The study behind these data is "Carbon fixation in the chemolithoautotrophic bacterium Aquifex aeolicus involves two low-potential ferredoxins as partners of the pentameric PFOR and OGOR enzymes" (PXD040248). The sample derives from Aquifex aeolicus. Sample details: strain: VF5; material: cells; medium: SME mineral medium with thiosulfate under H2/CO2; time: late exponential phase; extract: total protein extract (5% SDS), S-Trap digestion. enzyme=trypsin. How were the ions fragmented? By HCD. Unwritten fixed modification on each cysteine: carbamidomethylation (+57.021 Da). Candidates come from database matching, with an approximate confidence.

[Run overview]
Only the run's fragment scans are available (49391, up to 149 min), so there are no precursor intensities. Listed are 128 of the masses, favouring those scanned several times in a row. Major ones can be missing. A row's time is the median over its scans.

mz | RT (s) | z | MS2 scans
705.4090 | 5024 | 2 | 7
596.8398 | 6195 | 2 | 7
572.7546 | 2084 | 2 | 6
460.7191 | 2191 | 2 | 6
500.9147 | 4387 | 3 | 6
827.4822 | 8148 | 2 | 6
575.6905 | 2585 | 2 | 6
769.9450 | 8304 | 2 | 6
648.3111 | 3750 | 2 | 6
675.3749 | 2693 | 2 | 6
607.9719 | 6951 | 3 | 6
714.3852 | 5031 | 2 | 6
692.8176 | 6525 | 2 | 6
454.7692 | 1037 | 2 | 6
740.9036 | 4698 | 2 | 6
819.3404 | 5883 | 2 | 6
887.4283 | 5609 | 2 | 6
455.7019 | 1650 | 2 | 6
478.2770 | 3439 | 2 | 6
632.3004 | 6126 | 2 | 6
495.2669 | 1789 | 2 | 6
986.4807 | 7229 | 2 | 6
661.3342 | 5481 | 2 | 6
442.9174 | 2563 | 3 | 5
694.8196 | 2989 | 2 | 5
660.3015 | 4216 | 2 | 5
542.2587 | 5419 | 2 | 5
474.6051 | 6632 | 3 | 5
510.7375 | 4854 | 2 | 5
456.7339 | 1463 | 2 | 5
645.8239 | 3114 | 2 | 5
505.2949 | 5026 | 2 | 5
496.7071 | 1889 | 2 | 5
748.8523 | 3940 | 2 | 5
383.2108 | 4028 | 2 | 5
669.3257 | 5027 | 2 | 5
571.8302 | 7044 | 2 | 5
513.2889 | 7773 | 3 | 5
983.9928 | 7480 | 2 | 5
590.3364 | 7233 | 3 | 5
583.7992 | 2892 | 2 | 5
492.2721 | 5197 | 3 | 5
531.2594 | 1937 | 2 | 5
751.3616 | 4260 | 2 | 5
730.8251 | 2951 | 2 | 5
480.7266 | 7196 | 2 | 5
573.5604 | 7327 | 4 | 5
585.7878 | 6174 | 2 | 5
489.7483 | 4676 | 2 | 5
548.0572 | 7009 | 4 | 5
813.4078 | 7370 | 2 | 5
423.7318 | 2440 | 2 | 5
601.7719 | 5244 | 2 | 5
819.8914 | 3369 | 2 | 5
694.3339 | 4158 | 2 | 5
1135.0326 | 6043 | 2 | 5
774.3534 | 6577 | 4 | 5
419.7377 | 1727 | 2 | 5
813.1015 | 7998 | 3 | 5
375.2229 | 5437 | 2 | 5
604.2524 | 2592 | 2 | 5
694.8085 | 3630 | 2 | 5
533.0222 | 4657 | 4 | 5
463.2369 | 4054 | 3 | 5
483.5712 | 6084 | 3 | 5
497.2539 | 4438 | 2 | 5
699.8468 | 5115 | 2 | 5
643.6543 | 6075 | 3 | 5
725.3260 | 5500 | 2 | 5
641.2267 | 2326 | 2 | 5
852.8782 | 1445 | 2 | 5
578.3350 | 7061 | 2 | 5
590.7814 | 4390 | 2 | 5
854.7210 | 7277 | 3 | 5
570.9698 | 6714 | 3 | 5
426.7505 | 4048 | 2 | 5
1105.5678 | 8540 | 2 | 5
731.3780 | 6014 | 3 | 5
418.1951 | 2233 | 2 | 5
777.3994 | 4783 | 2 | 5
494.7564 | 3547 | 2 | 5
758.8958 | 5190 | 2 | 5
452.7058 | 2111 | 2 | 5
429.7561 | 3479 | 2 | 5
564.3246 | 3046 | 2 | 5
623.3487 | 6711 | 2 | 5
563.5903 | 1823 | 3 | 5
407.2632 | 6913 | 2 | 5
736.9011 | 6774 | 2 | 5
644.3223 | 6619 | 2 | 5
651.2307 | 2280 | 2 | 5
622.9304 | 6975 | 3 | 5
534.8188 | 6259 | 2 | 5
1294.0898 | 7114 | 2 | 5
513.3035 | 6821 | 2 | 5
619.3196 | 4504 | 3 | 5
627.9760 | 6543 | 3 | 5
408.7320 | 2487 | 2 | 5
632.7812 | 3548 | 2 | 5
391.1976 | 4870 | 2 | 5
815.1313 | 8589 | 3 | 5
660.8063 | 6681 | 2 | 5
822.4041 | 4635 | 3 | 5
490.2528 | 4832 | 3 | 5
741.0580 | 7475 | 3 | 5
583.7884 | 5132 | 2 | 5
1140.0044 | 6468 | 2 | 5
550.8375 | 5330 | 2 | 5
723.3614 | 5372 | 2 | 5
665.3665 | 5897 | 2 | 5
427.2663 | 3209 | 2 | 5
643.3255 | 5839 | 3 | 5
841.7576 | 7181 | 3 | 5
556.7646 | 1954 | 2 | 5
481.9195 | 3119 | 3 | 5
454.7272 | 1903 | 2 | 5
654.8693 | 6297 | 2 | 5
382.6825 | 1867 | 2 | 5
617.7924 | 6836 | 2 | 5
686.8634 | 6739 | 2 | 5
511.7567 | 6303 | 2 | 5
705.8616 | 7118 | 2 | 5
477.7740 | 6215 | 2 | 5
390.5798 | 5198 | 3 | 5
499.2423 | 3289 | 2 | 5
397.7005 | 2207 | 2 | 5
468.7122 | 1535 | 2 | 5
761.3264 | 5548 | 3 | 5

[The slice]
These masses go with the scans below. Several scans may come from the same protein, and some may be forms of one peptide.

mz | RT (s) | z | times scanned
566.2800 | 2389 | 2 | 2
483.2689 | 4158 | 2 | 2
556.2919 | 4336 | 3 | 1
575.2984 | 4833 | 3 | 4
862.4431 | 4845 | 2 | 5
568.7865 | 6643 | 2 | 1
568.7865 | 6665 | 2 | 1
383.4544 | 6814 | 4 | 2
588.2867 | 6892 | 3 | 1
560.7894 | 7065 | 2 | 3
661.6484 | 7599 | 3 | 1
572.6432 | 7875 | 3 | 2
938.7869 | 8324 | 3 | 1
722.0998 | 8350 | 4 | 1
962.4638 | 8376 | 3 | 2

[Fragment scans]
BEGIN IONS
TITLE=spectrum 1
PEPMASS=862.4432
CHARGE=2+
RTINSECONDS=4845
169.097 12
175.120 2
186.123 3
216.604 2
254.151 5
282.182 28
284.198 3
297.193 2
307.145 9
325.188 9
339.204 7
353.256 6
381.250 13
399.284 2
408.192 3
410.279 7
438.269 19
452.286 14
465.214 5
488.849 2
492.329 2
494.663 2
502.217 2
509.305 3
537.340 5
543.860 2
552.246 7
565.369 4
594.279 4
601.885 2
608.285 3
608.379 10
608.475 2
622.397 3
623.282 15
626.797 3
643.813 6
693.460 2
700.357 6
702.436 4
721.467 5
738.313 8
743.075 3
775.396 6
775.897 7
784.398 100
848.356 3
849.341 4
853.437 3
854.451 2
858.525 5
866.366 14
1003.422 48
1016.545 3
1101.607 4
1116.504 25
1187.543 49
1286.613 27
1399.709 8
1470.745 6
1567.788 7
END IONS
Ion assignments: 307.145 is y2, 408.192 is y3, 465.214 is y4, 552.246 is y5, 623.282 is y6, 738.313 is y7, 866.366 is y8, 1003.422 is y9, 502.217 is y9^2+, 1116.504 is y10, 1187.543 is y11, 594.279 is y11^2+, 1286.613 is y12, 643.813 is y12^2+, 1399.709 is y13, 700.357 is y13^2+, 1470.745 is y14, 1567.788 is y15, 784.398 is y15^2+, 254.151 is b3, 325.188 is b4, 438.269 is b5, 537.340 is b6, 608.379 is b7, 721.467 is b8, 858.525 is b9, 1101.607 is b11, 848.356 is y8-H2O, 849.341 is y8-NH3, 775.396 is y15-H2O^2+, 775.897 is y15-NH3^2+, 297.193 is a4, 410.279 is a5, 853.437 is p-H2O^2+, 169.097 is internal PA, 282.182 is internal PAL, 284.198 is internal ALV, 381.250 is internal VPAL, 452.286 is internal PALVA, 565.369 is internal PALVAI
Peptide: GVPALVAIHQDASGTCK
Match probability: 0.99
Other contenders: n/a
Source protein: Ketol-acid reductoisomerase (NADP(+)) (ilvC, O67289)

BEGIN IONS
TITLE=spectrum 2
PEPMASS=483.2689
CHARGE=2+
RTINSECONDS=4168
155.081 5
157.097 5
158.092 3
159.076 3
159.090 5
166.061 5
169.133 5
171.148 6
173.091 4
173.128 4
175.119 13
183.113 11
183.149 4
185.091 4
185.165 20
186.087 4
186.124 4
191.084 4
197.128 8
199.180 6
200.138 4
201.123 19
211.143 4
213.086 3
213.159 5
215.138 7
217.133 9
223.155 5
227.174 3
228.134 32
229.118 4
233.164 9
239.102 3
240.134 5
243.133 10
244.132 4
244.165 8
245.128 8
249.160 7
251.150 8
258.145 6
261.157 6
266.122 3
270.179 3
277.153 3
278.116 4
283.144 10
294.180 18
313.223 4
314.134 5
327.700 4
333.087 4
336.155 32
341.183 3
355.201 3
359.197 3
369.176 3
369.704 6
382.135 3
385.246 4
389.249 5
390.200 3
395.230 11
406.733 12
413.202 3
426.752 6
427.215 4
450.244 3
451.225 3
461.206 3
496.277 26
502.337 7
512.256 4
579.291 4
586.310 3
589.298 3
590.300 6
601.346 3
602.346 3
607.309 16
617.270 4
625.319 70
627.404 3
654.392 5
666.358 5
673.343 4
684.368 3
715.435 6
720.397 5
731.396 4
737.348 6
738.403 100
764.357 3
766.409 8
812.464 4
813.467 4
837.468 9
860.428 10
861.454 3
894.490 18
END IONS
Ion assignments: 294.180 is y2, 395.230 is y3, 496.277 is y4, 625.319 is y5, 738.403 is y6, 369.704 is y6^2+, 837.468 is y7, 894.490 is y8, 228.134 is b3, 277.153 is y2-NH3, 607.309 is y5-H2O, 720.397 is y6-H2O, 200.138 is a3, 270.179 is internal GVI
Peptide: AGVIETTFK
Match probability: 0.99
Other contenders: n/a
Source protein: Ketol-acid reductoisomerase (NADP(+)) (ilvC, O67289)

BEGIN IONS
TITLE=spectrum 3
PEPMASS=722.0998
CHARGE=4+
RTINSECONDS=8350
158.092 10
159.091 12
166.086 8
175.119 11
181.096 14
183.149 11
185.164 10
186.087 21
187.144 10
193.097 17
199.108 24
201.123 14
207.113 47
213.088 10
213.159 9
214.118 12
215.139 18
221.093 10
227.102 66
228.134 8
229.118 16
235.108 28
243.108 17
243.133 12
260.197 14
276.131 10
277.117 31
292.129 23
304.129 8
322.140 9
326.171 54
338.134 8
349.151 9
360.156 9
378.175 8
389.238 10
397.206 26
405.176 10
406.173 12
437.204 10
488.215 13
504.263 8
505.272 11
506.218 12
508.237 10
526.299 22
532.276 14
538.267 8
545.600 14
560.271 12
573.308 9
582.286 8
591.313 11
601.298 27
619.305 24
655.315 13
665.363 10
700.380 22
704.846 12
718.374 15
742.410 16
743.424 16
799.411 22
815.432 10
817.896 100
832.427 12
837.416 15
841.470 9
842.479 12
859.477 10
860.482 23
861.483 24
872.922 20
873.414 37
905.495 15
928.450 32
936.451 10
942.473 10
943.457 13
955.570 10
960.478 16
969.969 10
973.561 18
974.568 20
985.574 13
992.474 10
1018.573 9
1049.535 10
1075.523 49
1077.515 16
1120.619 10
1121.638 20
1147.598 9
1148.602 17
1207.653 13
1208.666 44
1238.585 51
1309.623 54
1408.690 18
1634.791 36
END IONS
Ion assignments: 260.197 is y2, 389.238 is y3, 526.299 is y4, 799.411 is y6, 928.450 is y7, 1075.523 is y8, 538.267 is y8^2+, 1238.585 is y9, 1309.623 is y10, 655.315 is y10^2+, 1408.690 is y11, 704.846 is y11^2+, 1634.791 is y13, 817.896 is y13^2+, 545.600 is y13^3+, 276.131 is b3, 405.176 is b4, 506.218 is b5, 619.305 is b6, 718.374 is b7, 832.427 is b8, 960.478 is b10, 872.922 is y14-H2O^2+, 873.414 is y14-NH3^2+, 488.215 is b5-H2O, 601.298 is b6-H2O, 942.473 is b10-H2O, 943.457 is b10-NH3, 591.313 is a6, 243.108 is internal NAG, 292.129 is internal AGY, 326.171 is internal PEV, 349.151 is internal GYQ, 397.206 is internal PEVA, 406.173 is internal NAGY, 560.271 is internal PEVAY
Peptide: AGFETLVNAGYQPEVAYFECLHELK
Match probability: 0.99
Other contenders: n/a
Source protein: Ketol-acid reductoisomerase (NADP(+)) (ilvC, O67289)

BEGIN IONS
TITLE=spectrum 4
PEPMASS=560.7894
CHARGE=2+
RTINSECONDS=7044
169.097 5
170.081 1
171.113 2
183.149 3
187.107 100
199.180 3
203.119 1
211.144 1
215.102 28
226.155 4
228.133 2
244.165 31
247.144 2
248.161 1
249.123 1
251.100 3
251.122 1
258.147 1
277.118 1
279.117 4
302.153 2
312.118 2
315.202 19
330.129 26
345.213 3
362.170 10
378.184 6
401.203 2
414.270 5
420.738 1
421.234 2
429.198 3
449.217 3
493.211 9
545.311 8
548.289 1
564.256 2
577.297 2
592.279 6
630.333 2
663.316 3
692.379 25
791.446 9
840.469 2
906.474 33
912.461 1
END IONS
Ion assignments: 244.165 is y2, 315.202 is y3, 414.270 is y4, 545.311 is y5, 692.379 is y6, 791.446 is y7, 906.474 is y8, 215.102 is b2, 330.129 is b3, 429.198 is b4, 226.155 is y2-H2O, 312.118 is b3-H2O, 187.107 is a2, 401.203 is a4, 169.097 is internal AP, 171.113 is internal VA, 247.144 is internal VF, 251.122 is internal FM-CO, 279.117 is internal FM, 302.153 is internal MVA, 362.170 is internal DVF, 378.184 is internal VFM, 493.211 is internal DVFM
Peptide: DVDVFMVAPK
Match probability: 0.99
Other contenders: n/a
Source protein: Ketol-acid reductoisomerase (NADP(+)) (ilvC, O67289)

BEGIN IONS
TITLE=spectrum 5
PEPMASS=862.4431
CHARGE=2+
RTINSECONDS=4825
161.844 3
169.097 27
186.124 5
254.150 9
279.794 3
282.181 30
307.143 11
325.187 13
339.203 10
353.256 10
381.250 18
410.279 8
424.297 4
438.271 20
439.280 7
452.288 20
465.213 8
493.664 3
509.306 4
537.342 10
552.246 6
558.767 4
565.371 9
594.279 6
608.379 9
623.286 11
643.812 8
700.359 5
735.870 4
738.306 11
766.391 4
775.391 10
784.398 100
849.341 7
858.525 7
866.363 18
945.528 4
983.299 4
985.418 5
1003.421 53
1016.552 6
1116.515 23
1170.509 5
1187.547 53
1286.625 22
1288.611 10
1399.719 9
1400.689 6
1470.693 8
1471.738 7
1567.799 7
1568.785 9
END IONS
The same precursor as scan 1 and at about the same time. Recurring here: that scan's y11, y11^2+, y12, y12^2+, y13, y13^2+, y15 and y15^2+.
Ion assignments: 307.143 is y2, 465.213 is y4, 552.246 is y5, 623.286 is y6, 738.306 is y7, 866.363 is y8, 1003.421 is y9, 1116.515 is y10, 558.767 is y10^2+, 1187.547 is y11, 594.279 is y11^2+, 1286.625 is y12, 643.812 is y12^2+, 1399.719 is y13, 700.359 is y13^2+, 735.870 is y14^2+, 1567.799 is y15, 784.398 is y15^2+, 254.150 is b3, 325.187 is b4, 438.271 is b5, 537.342 is b6, 608.379 is b7, 858.525 is b9, 849.341 is y8-NH3, 985.418 is y9-H2O, 1170.509 is y11-NH3, 775.391 is y15-H2O^2+, 410.279 is a5, 169.097 is internal PA, 282.181 is internal PAL, 381.250 is internal VPAL, 452.288 is internal PALVA, 565.371 is internal PALVAI
Peptide: GVPALVAIHQDASGTCK
Match probability: 0.99
Other contenders: n/a
Source protein: Ketol-acid reductoisomerase (NADP(+)) (ilvC, O67289)

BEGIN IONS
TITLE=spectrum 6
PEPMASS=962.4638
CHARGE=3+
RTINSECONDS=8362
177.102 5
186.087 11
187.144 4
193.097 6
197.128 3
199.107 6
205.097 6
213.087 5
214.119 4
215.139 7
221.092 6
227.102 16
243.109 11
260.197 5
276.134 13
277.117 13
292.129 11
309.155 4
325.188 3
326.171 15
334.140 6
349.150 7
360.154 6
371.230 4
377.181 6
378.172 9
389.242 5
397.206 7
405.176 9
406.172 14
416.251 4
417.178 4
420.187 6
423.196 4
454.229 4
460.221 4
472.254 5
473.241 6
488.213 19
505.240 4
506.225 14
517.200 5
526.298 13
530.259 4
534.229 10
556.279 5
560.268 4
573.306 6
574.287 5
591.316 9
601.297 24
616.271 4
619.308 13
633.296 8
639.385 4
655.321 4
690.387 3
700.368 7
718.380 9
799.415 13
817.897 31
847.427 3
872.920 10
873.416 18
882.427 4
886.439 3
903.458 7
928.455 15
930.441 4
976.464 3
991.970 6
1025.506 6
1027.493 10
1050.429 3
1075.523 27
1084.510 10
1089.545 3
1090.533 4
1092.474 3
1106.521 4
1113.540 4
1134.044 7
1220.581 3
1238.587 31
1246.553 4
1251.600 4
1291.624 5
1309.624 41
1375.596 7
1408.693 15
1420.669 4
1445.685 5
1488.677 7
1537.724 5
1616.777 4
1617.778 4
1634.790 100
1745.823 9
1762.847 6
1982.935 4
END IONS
Same neutral mass as scan 3, in a different charge state and at about the same time. Shared peaks include scan 3's y7, y8, y9, y10, y10^2+, y11, y13 and y13^2+.
Ion assignments: 260.197 is y2, 389.242 is y3, 526.298 is y4, 639.385 is y5, 799.415 is y6, 928.455 is y7, 1075.523 is y8, 1238.587 is y9, 1309.624 is y10, 655.321 is y10^2+, 1408.693 is y11, 1537.724 is y12, 1634.790 is y13, 817.897 is y13^2+, 1762.847 is y14, 1982.935 is y16, 991.970 is y16^2+, 1027.493 is y17^2+, 1084.510 is y18^2+, 1134.044 is y19^2+, 276.134 is b3, 405.176 is b4, 506.225 is b5, 619.308 is b6, 718.380 is b7, 903.458 is b9, 1251.600 is b12, 371.230 is y3-H2O, 1220.581 is y9-H2O, 1291.624 is y10-H2O, 1616.777 is y13-H2O, 1745.823 is y14-NH3, 872.920 is y14-H2O^2+, 873.416 is y14-NH3^2+, 488.213 is b5-H2O, 601.297 is b6-H2O, 700.368 is b7-H2O, 1106.521 is b11-NH3, 377.181 is a4, 591.316 is a6, 177.102 is internal GF-CO, 186.087 is internal NA, 187.144 is internal TL-CO, 193.097 is internal GY-CO, 197.128 is internal TL-H2O, 199.107 is internal PE-CO, 205.097 is internal GF, 214.119 is internal VN, 215.139 is internal TL, 221.092 is internal GY, 227.102 is internal PE, 243.109 is internal NAG, 277.117 is internal FE, 292.129 is internal YQ, 326.171 is internal PEV, 334.140 is internal GFE, 349.150 is internal GYQ, 397.206 is internal PEVA, 406.172 is internal NAGY, 420.187 is internal AGYQ, 454.229 is internal QPEV, 560.268 is internal PEVAY, 1617.778 is y13-H2O iso1
Peptide: AGFETLVNAGYQPEVAYFECLHELK
Match probability: 0.99
Other contenders: n/a
Source protein: Ketol-acid reductoisomerase (NADP(+)) (ilvC, O67289)

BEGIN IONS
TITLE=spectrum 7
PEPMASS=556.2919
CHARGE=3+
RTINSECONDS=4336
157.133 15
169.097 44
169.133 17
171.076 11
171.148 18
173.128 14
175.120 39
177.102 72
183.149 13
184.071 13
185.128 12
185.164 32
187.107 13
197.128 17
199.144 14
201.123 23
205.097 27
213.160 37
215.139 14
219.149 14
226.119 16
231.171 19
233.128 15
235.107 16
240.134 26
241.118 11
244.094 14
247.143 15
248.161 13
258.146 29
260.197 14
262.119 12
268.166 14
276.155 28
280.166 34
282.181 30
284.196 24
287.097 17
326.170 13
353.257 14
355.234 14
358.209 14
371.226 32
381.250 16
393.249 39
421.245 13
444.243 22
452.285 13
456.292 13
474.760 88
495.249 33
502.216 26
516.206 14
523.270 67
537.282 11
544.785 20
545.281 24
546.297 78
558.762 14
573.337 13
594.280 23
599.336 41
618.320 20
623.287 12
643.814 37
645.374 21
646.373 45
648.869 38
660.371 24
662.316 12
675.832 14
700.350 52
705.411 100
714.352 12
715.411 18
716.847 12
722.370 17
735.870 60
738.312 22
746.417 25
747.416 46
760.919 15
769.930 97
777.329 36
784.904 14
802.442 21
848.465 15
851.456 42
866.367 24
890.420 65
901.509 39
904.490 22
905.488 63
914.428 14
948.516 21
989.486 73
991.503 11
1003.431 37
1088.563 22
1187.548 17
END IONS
Against scan 5, this peptide measures about 57.02 Da lighter. Recurring here: that scan's y8, y9, y10^2+, y11, y11^2+, y12^2+, y13^2+ and y14^2+. Moved by the same mass: that scan's b3 to 197.128 (b2 here), b4 to 268.166 (b3 here), b5 to 381.250 (b4 here).
Ion assignments: 623.287 is y6, 738.312 is y7, 866.367 is y8, 1003.431 is y9, 502.216 is y9^2+, 558.762 is y10^2+, 1187.548 is y11, 594.280 is y11^2+, 643.814 is y12^2+, 700.350 is y13^2+, 735.870 is y14^2+, 523.270 is y15^3+, 197.128 is b2, 268.166 is b3, 381.250 is b4, 169.133 is a2, 353.257 is a4
Peptide: VPALVAIHQDASGTCK
Match probability: 0.90
Other contenders: n/a
Source protein: Ketol-acid reductoisomerase (NADP(+)) (ilvC, O67289)

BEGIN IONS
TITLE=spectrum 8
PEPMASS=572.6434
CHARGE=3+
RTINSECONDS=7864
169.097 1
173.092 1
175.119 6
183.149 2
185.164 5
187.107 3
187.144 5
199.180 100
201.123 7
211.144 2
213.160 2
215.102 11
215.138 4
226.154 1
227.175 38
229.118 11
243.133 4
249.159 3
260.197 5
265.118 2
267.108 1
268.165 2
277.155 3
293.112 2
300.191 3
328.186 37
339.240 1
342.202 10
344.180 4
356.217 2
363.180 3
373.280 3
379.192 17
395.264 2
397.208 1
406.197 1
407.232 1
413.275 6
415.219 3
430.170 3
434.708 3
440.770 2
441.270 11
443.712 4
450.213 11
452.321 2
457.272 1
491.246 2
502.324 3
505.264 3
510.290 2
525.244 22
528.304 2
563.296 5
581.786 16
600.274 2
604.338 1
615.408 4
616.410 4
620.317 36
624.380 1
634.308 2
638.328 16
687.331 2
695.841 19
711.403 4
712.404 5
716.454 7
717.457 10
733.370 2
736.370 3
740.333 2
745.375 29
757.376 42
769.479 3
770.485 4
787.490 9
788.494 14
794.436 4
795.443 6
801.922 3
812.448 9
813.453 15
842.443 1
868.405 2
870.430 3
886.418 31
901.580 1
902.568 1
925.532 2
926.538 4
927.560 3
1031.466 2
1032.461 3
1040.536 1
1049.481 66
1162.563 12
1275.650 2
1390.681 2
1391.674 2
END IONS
Ion assignments: 175.119 is y1, 363.180 is y3, 450.213 is y4, 563.296 is y5, 620.317 is y6, 757.376 is y7, 379.192 is y7^2+, 886.418 is y8, 443.712 is y8^2+, 1049.481 is y9, 525.244 is y9^2+, 1162.563 is y10, 581.786 is y10^2+, 1275.650 is y11, 638.328 is y11^2+, 1390.681 is y12, 695.841 is y12^2+, 745.375 is y13^2+, 801.922 is y14^2+, 227.175 is b2, 441.270 is b4, 868.405 is y8-H2O, 434.708 is y8-H2O^2+, 1031.466 is y9-H2O, 1032.461 is y9-NH3, 687.331 is y12-NH3^2+, 736.370 is y13-H2O^2+, 199.180 is a2, 413.275 is a4, 185.164 is internal IV-CO, 187.107 is internal VD-CO, 201.123 is internal IS, 213.160 is internal IV, 215.102 is internal VD, 229.118 is internal DL, 249.159 is internal IY-CO, 265.118 is internal YE-CO, 267.108 is internal EH, 277.155 is internal IY, 293.112 is internal YE, 328.186 is internal IVD, 342.202 is internal DLI, 406.197 is internal IYE, 430.170 is internal YEH, 505.264 is internal DLIY, 1391.674 is y12 iso1
Peptide: LIVDLIYEHGISGMR
Match probability: 0.99
Other contenders: n/a
Source protein: Ketol-acid reductoisomerase (NADP(+)) (ilvC, O67289)
Probable second peptide in the scan: KPLISGDTLATLEILK, charge 3, m/z 571.35; its peaks: 226.154 is b2, 260.197 is y2, 339.240 is b3, 373.280 is y3, 452.321 is b4, 502.324 is y4, 615.408 is y5, 711.403 is b7, 716.454 is y6, 787.490 is y7, 812.448 is b8, 925.532 is b9

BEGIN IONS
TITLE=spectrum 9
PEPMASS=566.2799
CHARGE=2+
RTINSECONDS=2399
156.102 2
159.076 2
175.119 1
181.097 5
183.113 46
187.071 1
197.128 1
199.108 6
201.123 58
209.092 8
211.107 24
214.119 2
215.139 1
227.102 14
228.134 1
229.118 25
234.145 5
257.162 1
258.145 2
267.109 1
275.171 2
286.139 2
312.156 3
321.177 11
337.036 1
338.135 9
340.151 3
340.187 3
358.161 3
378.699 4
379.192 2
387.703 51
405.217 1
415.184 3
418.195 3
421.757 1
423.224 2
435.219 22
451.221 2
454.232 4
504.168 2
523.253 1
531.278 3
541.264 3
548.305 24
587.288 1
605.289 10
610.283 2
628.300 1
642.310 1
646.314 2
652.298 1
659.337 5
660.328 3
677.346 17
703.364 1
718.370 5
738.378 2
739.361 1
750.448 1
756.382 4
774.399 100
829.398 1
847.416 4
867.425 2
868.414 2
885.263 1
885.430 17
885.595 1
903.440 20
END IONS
Ion assignments: 234.145 is y2, 321.177 is y3, 435.219 is y4, 548.305 is y5, 677.346 is y6, 774.399 is y7, 387.703 is y7^2+, 903.440 is y8, 229.118 is b2, 358.161 is b3, 418.195 is y4-NH3, 531.278 is y5-NH3, 659.337 is y6-H2O, 756.382 is y7-H2O, 378.699 is y7-H2O^2+, 379.192 is y7-NH3^2+, 885.430 is y8-H2O, 211.107 is b2-H2O, 340.151 is b3-H2O, 201.123 is a2, 199.108 is internal EP-CO, 209.092 is internal EP-H2O, 227.102 is internal EP, 228.134 is internal LN, 340.187 is internal PEL, 454.232 is internal PELN, 541.264 is internal PELNS
Peptide: EVEPELNSSK
Match probability: 0.99
Other contenders: n/a
Source protein: Ketol-acid reductoisomerase (NADP(+)) (ilvC, O67289)

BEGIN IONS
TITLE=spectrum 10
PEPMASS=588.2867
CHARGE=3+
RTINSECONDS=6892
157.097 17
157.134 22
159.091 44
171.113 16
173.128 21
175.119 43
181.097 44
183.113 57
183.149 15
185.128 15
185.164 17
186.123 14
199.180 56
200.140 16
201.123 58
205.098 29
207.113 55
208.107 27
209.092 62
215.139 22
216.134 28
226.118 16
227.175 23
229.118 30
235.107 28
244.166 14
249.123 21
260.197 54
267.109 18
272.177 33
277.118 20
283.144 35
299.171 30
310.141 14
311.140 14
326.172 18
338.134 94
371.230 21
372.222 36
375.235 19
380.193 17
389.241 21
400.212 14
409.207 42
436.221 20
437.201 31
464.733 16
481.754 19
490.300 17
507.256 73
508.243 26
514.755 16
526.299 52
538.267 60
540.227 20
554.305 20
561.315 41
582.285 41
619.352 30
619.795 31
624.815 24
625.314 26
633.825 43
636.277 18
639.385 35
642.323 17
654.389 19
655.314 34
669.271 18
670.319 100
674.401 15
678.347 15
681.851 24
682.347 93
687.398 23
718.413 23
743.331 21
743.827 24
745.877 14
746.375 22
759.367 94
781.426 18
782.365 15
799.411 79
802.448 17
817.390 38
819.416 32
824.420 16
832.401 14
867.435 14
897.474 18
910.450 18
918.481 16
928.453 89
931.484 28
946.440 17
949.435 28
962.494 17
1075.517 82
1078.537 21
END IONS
Compared with scan 6, the neutral mass is about 1122.53 Da lighter. Shared peaks include scan 6's y2, y3, y4, y5, y6, y7, y8 and y10^2+.
Ion assignments: 260.197 is y2, 389.241 is y3, 526.299 is y4, 639.385 is y5, 799.411 is y6, 400.212 is y6^2+, 928.453 is y7, 464.733 is y7^2+, 1075.517 is y8, 538.267 is y8^2+, 619.795 is y9^2+, 655.314 is y10^2+, 226.118 is b2, 371.230 is y3-H2O, 910.450 is y7-H2O, 208.107 is b2-H2O, 209.092 is b2-NH3, 338.134 is b3-NH3, 436.221 is b4-H2O, 437.201 is b4-NH3, 507.256 is b5-H2O, 508.243 is b5-NH3, 670.319 is b6-H2O, 817.390 is b7-H2O, 946.440 is b8-H2O, 743.331 is b12-H2O^2+, 743.827 is b12-NH3^2+, 582.285 is p-H2O^3+, 326.172 is internal PEV, 380.193 is internal LHE, 540.227 is internal ECLH
Peptide: QPEVAYFECLHELK
Match probability: 0.99
Other contenders: n/a
Source protein: Ketol-acid reductoisomerase (NADP(+)) (ilvC, O67289)

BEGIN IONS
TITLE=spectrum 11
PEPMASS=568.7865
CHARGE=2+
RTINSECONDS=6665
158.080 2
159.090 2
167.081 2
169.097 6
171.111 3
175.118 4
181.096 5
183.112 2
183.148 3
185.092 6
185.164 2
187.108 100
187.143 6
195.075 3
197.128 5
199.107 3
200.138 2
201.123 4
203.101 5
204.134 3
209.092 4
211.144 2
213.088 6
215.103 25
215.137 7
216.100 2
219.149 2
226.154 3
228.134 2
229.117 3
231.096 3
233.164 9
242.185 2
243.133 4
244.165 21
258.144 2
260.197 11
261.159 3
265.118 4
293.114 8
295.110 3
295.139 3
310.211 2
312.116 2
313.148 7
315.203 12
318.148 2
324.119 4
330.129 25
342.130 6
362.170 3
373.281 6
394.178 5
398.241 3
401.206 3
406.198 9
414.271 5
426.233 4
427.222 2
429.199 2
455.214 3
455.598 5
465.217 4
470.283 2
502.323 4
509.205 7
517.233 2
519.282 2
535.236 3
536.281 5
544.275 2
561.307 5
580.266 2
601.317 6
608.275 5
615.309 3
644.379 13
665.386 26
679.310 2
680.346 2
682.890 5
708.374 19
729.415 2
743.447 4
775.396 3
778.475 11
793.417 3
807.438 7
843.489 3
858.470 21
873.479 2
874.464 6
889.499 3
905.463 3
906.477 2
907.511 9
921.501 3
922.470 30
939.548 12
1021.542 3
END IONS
Against scan 4, the neutral mass is about 15.99 Da heavier. The peaks in common include that scan's b2, b3, b4, y2, y3 and y4. Shifted by that mass: that scan's y5 to 561.307, y6 to 708.374, y7 to 807.438, y8 to 922.470.
Ion assignments: 244.165 is y2, 315.203 is y3, 414.271 is y4, 561.307 is y5, 708.374 is y6, 807.438 is y7, 922.470 is y8, 1021.542 is y9, 215.103 is b2, 330.129 is b3, 429.199 is b4, 226.154 is y2-H2O, 544.275 is y5-NH3, 644.379 is y6-CH4SO, 743.447 is y7-CH4SO, 858.470 is y8-CH4SO, 312.116 is b3-H2O, 187.108 is a2, 401.206 is a4, 318.148 is internal M(ox)VA, 362.170 is internal DVF, 394.178 is internal VFM(ox), 465.217 is internal FM(ox)VA, 509.205 is internal DVFM(ox)
Peptide: DVDVFM(ox)VAPK
Match probability: 0.99
Other contenders: n/a
Source protein: Ketol-acid reductoisomerase (NADP(+)) (ilvC, O67289)
Probable second peptide in the scan: ETEIYEILK, charge 2, m/z 569.31; its peaks: 231.096 is b2, 260.197 is y2, 373.281 is y3, 502.323 is y4, 665.386 is y5, 778.475 is y6, 907.511 is y7

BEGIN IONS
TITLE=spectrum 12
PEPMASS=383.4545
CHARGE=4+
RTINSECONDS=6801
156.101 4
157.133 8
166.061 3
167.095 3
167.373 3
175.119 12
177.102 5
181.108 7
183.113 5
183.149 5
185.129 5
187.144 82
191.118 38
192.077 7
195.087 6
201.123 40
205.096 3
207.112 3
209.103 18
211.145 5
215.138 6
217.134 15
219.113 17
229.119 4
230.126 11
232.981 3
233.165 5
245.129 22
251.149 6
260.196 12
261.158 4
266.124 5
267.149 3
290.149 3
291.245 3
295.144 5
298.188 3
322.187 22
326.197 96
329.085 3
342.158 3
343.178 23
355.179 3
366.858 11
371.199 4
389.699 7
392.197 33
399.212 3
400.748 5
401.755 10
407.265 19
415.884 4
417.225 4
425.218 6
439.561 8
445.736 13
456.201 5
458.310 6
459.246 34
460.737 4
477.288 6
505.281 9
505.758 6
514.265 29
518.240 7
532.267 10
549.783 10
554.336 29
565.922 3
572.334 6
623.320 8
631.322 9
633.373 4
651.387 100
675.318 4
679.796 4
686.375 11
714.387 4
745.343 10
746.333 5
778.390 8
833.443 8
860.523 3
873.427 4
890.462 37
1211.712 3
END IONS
Ion assignments: 175.119 is y1, 322.187 is y2, 459.246 is y3, 230.126 is y3^2+, 572.334 is y4, 686.375 is y5, 833.443 is y6, 417.225 is y6^2+, 890.462 is y7, 445.736 is y7^2+, 514.265 is y8^2+, 343.178 is y8^3+, 549.783 is y9^2+, 366.858 is y9^3+, 623.320 is y10^2+, 415.884 is y10^3+, 439.561 is y11^3+, 215.138 is b2, 187.144 is a2, 266.124 is internal AHG, 290.149 is internal AFA, 342.158 is internal HGF, 456.201 is internal HGFN
Peptide: TLAFAHGFNIHFR
Match probability: 0.99
Other contenders: n/a
Source protein: Ketol-acid reductoisomerase (NADP(+)) (ilvC, O67289)

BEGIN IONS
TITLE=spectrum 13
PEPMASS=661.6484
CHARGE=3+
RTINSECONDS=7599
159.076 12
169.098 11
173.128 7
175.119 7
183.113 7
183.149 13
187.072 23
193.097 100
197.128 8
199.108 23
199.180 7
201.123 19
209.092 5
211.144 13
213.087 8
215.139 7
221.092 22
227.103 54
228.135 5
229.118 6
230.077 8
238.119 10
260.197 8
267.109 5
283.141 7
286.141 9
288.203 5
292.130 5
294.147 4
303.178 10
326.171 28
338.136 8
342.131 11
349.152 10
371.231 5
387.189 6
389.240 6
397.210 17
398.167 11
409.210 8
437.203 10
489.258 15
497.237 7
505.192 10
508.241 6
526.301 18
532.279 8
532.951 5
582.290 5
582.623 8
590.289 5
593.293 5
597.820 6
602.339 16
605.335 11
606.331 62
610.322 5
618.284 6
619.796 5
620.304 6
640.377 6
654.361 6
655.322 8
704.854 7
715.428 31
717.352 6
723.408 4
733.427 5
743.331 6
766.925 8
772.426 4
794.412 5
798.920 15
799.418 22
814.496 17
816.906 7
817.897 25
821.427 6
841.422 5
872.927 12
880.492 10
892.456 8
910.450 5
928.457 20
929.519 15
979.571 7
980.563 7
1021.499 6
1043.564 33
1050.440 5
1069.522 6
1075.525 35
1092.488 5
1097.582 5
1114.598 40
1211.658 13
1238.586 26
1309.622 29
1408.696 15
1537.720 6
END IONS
Against scan 10, this peptide measures about 220.09 Da heavier. Shared peaks include that scan's y2, y3, y4, y6, y7, y8, y9^2+ and y10^2+.
Ion assignments: 260.197 is y2, 389.240 is y3, 526.301 is y4, 799.418 is y6, 928.457 is y7, 1075.525 is y8, 1238.586 is y9, 619.796 is y9^2+, 1309.622 is y10, 655.322 is y10^2+, 1408.696 is y11, 704.854 is y11^2+, 1537.720 is y12, 817.897 is y13^2+, 221.092 is b2, 349.152 is b3, 371.231 is y3-H2O, 910.450 is y7-H2O, 872.927 is y14-H2O^2+, 193.097 is a2, 326.171 is internal PEV, 397.210 is internal PEVA, 620.304 is y9^2+ iso1
Peptide: GYQPEVAYFECLHELK
Match probability: 0.99
Other contenders: n/a
Source protein: Ketol-acid reductoisomerase (NADP(+)) (ilvC, O67289)

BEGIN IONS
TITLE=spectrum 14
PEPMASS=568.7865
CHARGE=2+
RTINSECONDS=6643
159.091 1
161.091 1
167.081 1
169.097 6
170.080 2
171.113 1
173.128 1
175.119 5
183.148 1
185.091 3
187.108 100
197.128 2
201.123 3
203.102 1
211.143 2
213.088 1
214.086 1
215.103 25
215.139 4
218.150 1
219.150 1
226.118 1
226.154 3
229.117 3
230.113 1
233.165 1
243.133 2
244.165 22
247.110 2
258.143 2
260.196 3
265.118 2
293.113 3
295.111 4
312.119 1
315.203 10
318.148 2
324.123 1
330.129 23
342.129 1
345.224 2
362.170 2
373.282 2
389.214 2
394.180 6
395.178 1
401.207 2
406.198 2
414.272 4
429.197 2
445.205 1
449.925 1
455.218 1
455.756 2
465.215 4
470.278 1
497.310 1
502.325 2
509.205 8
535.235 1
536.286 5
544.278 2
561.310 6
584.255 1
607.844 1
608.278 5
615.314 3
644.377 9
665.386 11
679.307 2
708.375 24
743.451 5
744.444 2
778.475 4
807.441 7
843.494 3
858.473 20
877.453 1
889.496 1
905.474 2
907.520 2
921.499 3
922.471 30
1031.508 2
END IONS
Same precursor as scan 11 and at about the same time. Shared peaks include scan 11's b4, y2, y3, y4, y5, y6, y7 and y8.
Ion assignments: 244.165 is y2, 315.203 is y3, 414.272 is y4, 561.310 is y5, 708.375 is y6, 807.441 is y7, 922.471 is y8, 215.103 is b2, 330.129 is b3, 429.197 is b4, 226.154 is y2-H2O, 497.310 is y5-CH4SO, 544.278 is y5-NH3, 644.377 is y6-CH4SO, 858.473 is y8-CH4SO, 312.119 is b3-H2O, 187.108 is a2, 169.097 is internal AP, 171.113 is internal VA, 247.110 is internal M(ox)V, 295.111 is internal FM(ox), 318.148 is internal M(ox)VA, 362.170 is internal DVF, 394.180 is internal VFM(ox), 465.215 is internal FM(ox)VA, 509.205 is internal DVFM(ox)
Peptide: DVDVFM(ox)VAPK
Match probability: 0.99
Other contenders: n/a
Source protein: Ketol-acid reductoisomerase (NADP(+)) (ilvC, O67289)
Probable second peptide in the scan: ETEIYEILK, charge 2, m/z 569.31; its peaks: 260.196 is y2, 373.282 is y3, 502.325 is y4, 665.386 is y5, 778.475 is y6

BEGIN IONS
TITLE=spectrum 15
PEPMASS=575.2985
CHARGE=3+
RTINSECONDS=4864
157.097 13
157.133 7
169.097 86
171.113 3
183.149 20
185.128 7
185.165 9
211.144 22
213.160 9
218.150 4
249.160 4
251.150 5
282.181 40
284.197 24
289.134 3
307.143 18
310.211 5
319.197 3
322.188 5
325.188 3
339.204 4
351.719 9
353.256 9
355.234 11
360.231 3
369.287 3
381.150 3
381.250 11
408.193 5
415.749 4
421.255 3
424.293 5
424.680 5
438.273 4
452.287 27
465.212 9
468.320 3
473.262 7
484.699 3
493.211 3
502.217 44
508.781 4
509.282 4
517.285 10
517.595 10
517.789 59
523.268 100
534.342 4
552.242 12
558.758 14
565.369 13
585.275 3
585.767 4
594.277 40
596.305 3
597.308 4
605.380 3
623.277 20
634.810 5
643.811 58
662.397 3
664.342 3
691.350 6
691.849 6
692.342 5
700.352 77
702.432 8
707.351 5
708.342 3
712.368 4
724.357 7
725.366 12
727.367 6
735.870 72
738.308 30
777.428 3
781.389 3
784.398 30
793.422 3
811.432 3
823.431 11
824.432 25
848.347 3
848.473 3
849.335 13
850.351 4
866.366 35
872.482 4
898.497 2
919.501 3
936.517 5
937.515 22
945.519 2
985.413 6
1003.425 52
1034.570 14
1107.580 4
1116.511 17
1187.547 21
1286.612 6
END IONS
The same neutral mass as scan 1, at another charge and at about the same time. Shared peaks include scan 1's y9^2+, y10, y11, y11^2+, y12, y12^2+, y13^2+ and y15^2+.
Ion assignments: 307.143 is y2, 408.193 is y3, 465.212 is y4, 552.242 is y5, 623.277 is y6, 738.308 is y7, 866.366 is y8, 1003.425 is y9, 502.217 is y9^2+, 1116.511 is y10, 558.758 is y10^2+, 1187.547 is y11, 594.277 is y11^2+, 1286.612 is y12, 643.811 is y12^2+, 700.352 is y13^2+, 735.870 is y14^2+, 784.398 is y15^2+, 523.268 is y15^3+, 157.097 is b2, 325.188 is b4, 438.273 is b5, 289.134 is y2-H2O, 849.335 is y8-NH3, 424.680 is y8-H2O^2+, 985.413 is y9-H2O, 493.211 is y9-H2O^2+, 585.275 is y11-H2O^2+, 585.767 is y11-NH3^2+, 634.810 is y12-H2O^2+, 691.350 is y13-H2O^2+, 157.133 is internal AL-CO, 169.097 is internal PA, 171.113 is internal VA, 185.128 is internal AL, 185.165 is internal LV-CO, 213.160 is internal LV, 251.150 is internal IH, 282.181 is internal PAL, 284.197 is internal ALV, 322.188 is internal AIH, 355.234 is internal ALVA, 381.150 is internal HQD, 381.250 is internal VPAL, 421.255 is internal VAIH, 452.287 is internal PALVA, 565.369 is internal PALVAI, 691.849 is y13-H2O^2+ iso1
Peptide: GVPALVAIHQDASGTCK
Match probability: 0.99
Other contenders: n/a
Source protein: Ketol-acid reductoisomerase (NADP(+)) (ilvC, O67289)
Probable second peptide in the scan: IPLVQNYTAK, charge 2, m/z 573.83; its peaks: 211.144 is b2, 218.150 is y2, 319.197 is y3, 596.305 is y5, 724.357 is y6, 823.431 is y7, 936.517 is y8

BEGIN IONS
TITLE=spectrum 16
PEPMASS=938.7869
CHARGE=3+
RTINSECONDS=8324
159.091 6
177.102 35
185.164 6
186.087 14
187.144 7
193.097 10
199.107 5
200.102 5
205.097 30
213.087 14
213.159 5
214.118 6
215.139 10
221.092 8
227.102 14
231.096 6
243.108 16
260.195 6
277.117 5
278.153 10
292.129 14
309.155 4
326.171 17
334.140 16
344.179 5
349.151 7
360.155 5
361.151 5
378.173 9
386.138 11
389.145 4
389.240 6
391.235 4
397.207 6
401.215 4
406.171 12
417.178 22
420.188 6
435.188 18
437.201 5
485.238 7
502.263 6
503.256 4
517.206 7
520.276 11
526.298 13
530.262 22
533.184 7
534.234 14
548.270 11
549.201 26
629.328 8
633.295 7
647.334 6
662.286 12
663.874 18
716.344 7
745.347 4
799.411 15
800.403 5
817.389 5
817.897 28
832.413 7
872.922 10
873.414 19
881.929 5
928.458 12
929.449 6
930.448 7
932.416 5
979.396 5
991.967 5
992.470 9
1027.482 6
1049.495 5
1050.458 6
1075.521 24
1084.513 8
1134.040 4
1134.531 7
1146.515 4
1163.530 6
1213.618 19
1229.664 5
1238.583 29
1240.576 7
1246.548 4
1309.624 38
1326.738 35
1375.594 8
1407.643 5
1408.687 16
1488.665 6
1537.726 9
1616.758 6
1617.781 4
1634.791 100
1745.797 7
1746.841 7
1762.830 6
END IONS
Relative to scan 6, this peptide measures about 71.03 Da lighter. Recurring here: scan 6's y12, y13, y13^2+, y14, y16^2+, y17^2+, y18^2+ and y19^2+. Moved by the same mass: scan 6's b3 to 205.097 (b2 here), b4 to 334.140 (b3 here), b5 to 435.188 (b4 here), b6 to 548.270 (b5 here), b7 to 647.334 (b6 here).
Ion assignments: 260.195 is y2, 389.240 is y3, 526.298 is y4, 799.411 is y6, 928.458 is y7, 1075.521 is y8, 1238.583 is y9, 1309.624 is y10, 1408.687 is y11, 1537.726 is y12, 1634.791 is y13, 817.897 is y13^2+, 1762.830 is y14, 881.929 is y14^2+, 991.967 is y16^2+, 1027.482 is y17^2+, 1084.513 is y18^2+, 1134.040 is y19^2+, 205.097 is b2, 334.140 is b3, 435.188 is b4, 548.270 is b5, 647.334 is b6, 832.413 is b8, 1616.758 is y13-H2O, 1617.781 is y13-NH3, 1745.797 is y14-NH3, 872.922 is y14-H2O^2+, 873.414 is y14-NH3^2+, 417.178 is b4-H2O, 530.262 is b5-H2O, 629.328 is b6-H2O, 1163.530 is b11-NH3, 177.102 is a2, 520.276 is a5, 185.164 is internal LV-CO, 186.087 is internal NA, 187.144 is internal TL-CO, 193.097 is internal GY-CO, 199.107 is internal PE-CO, 213.087 is internal ET-H2O, 213.159 is internal LV, 214.118 is internal VN, 215.139 is internal TL, 221.092 is internal GY, 227.102 is internal PE, 231.096 is internal ET, 243.108 is internal NAG, 277.117 is internal FE, 292.129 is internal YQ, 326.171 is internal PEV, 344.179 is internal ETL, 349.151 is internal GYQ, 397.207 is internal PEVA, 406.171 is internal NAGY, 420.188 is internal AGYQ, 992.470 is y16^2+ iso1
Peptide: GFETLVNAGYQPEVAYFECLHELK
Match probability: 0.99
Other contenders: n/a
Source protein: Ketol-acid reductoisomerase (NADP(+)) (ilvC, O67289)

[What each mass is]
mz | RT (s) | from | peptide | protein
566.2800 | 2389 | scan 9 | EVEPELNSSK | ilvC
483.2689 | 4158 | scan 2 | AGVIETTFK | ilvC
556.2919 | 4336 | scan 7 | VPALVAIHQDASGTCK | ilvC
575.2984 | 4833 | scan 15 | GVPALVAIHQDASGTCK | ilvC
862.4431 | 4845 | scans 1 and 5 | GVPALVAIHQDASGTCK | ilvC
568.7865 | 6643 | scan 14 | DVDVFM(ox)VAPK | ilvC
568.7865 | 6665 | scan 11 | DVDVFM(ox)VAPK | ilvC
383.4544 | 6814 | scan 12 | TLAFAHGFNIHFR | ilvC
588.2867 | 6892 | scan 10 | QPEVAYFECLHELK | ilvC
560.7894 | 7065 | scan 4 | DVDVFMVAPK | ilvC
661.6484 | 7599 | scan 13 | GYQPEVAYFECLHELK | ilvC
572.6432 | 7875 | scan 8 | LIVDLIYEHGISGMR | ilvC
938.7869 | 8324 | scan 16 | GFETLVNAGYQPEVAYFECLHELK | ilvC
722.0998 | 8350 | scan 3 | AGFETLVNAGYQPEVAYFECLHELK | ilvC
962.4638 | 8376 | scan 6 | AGFETLVNAGYQPEVAYFECLHELK | ilvC

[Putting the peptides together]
- Scans 1, 2, 3, 4, 5, 6, 7, 8, 9, 10, 11, 12, 13, 14, 15 and 16: 11 peptides of Ketol-acid reductoisomerase (NADP(+)) (ilvC, O67289). These scans cover residues 93-115, 122-131, 146-162, 177-185 and 209-248 of its 333 residues.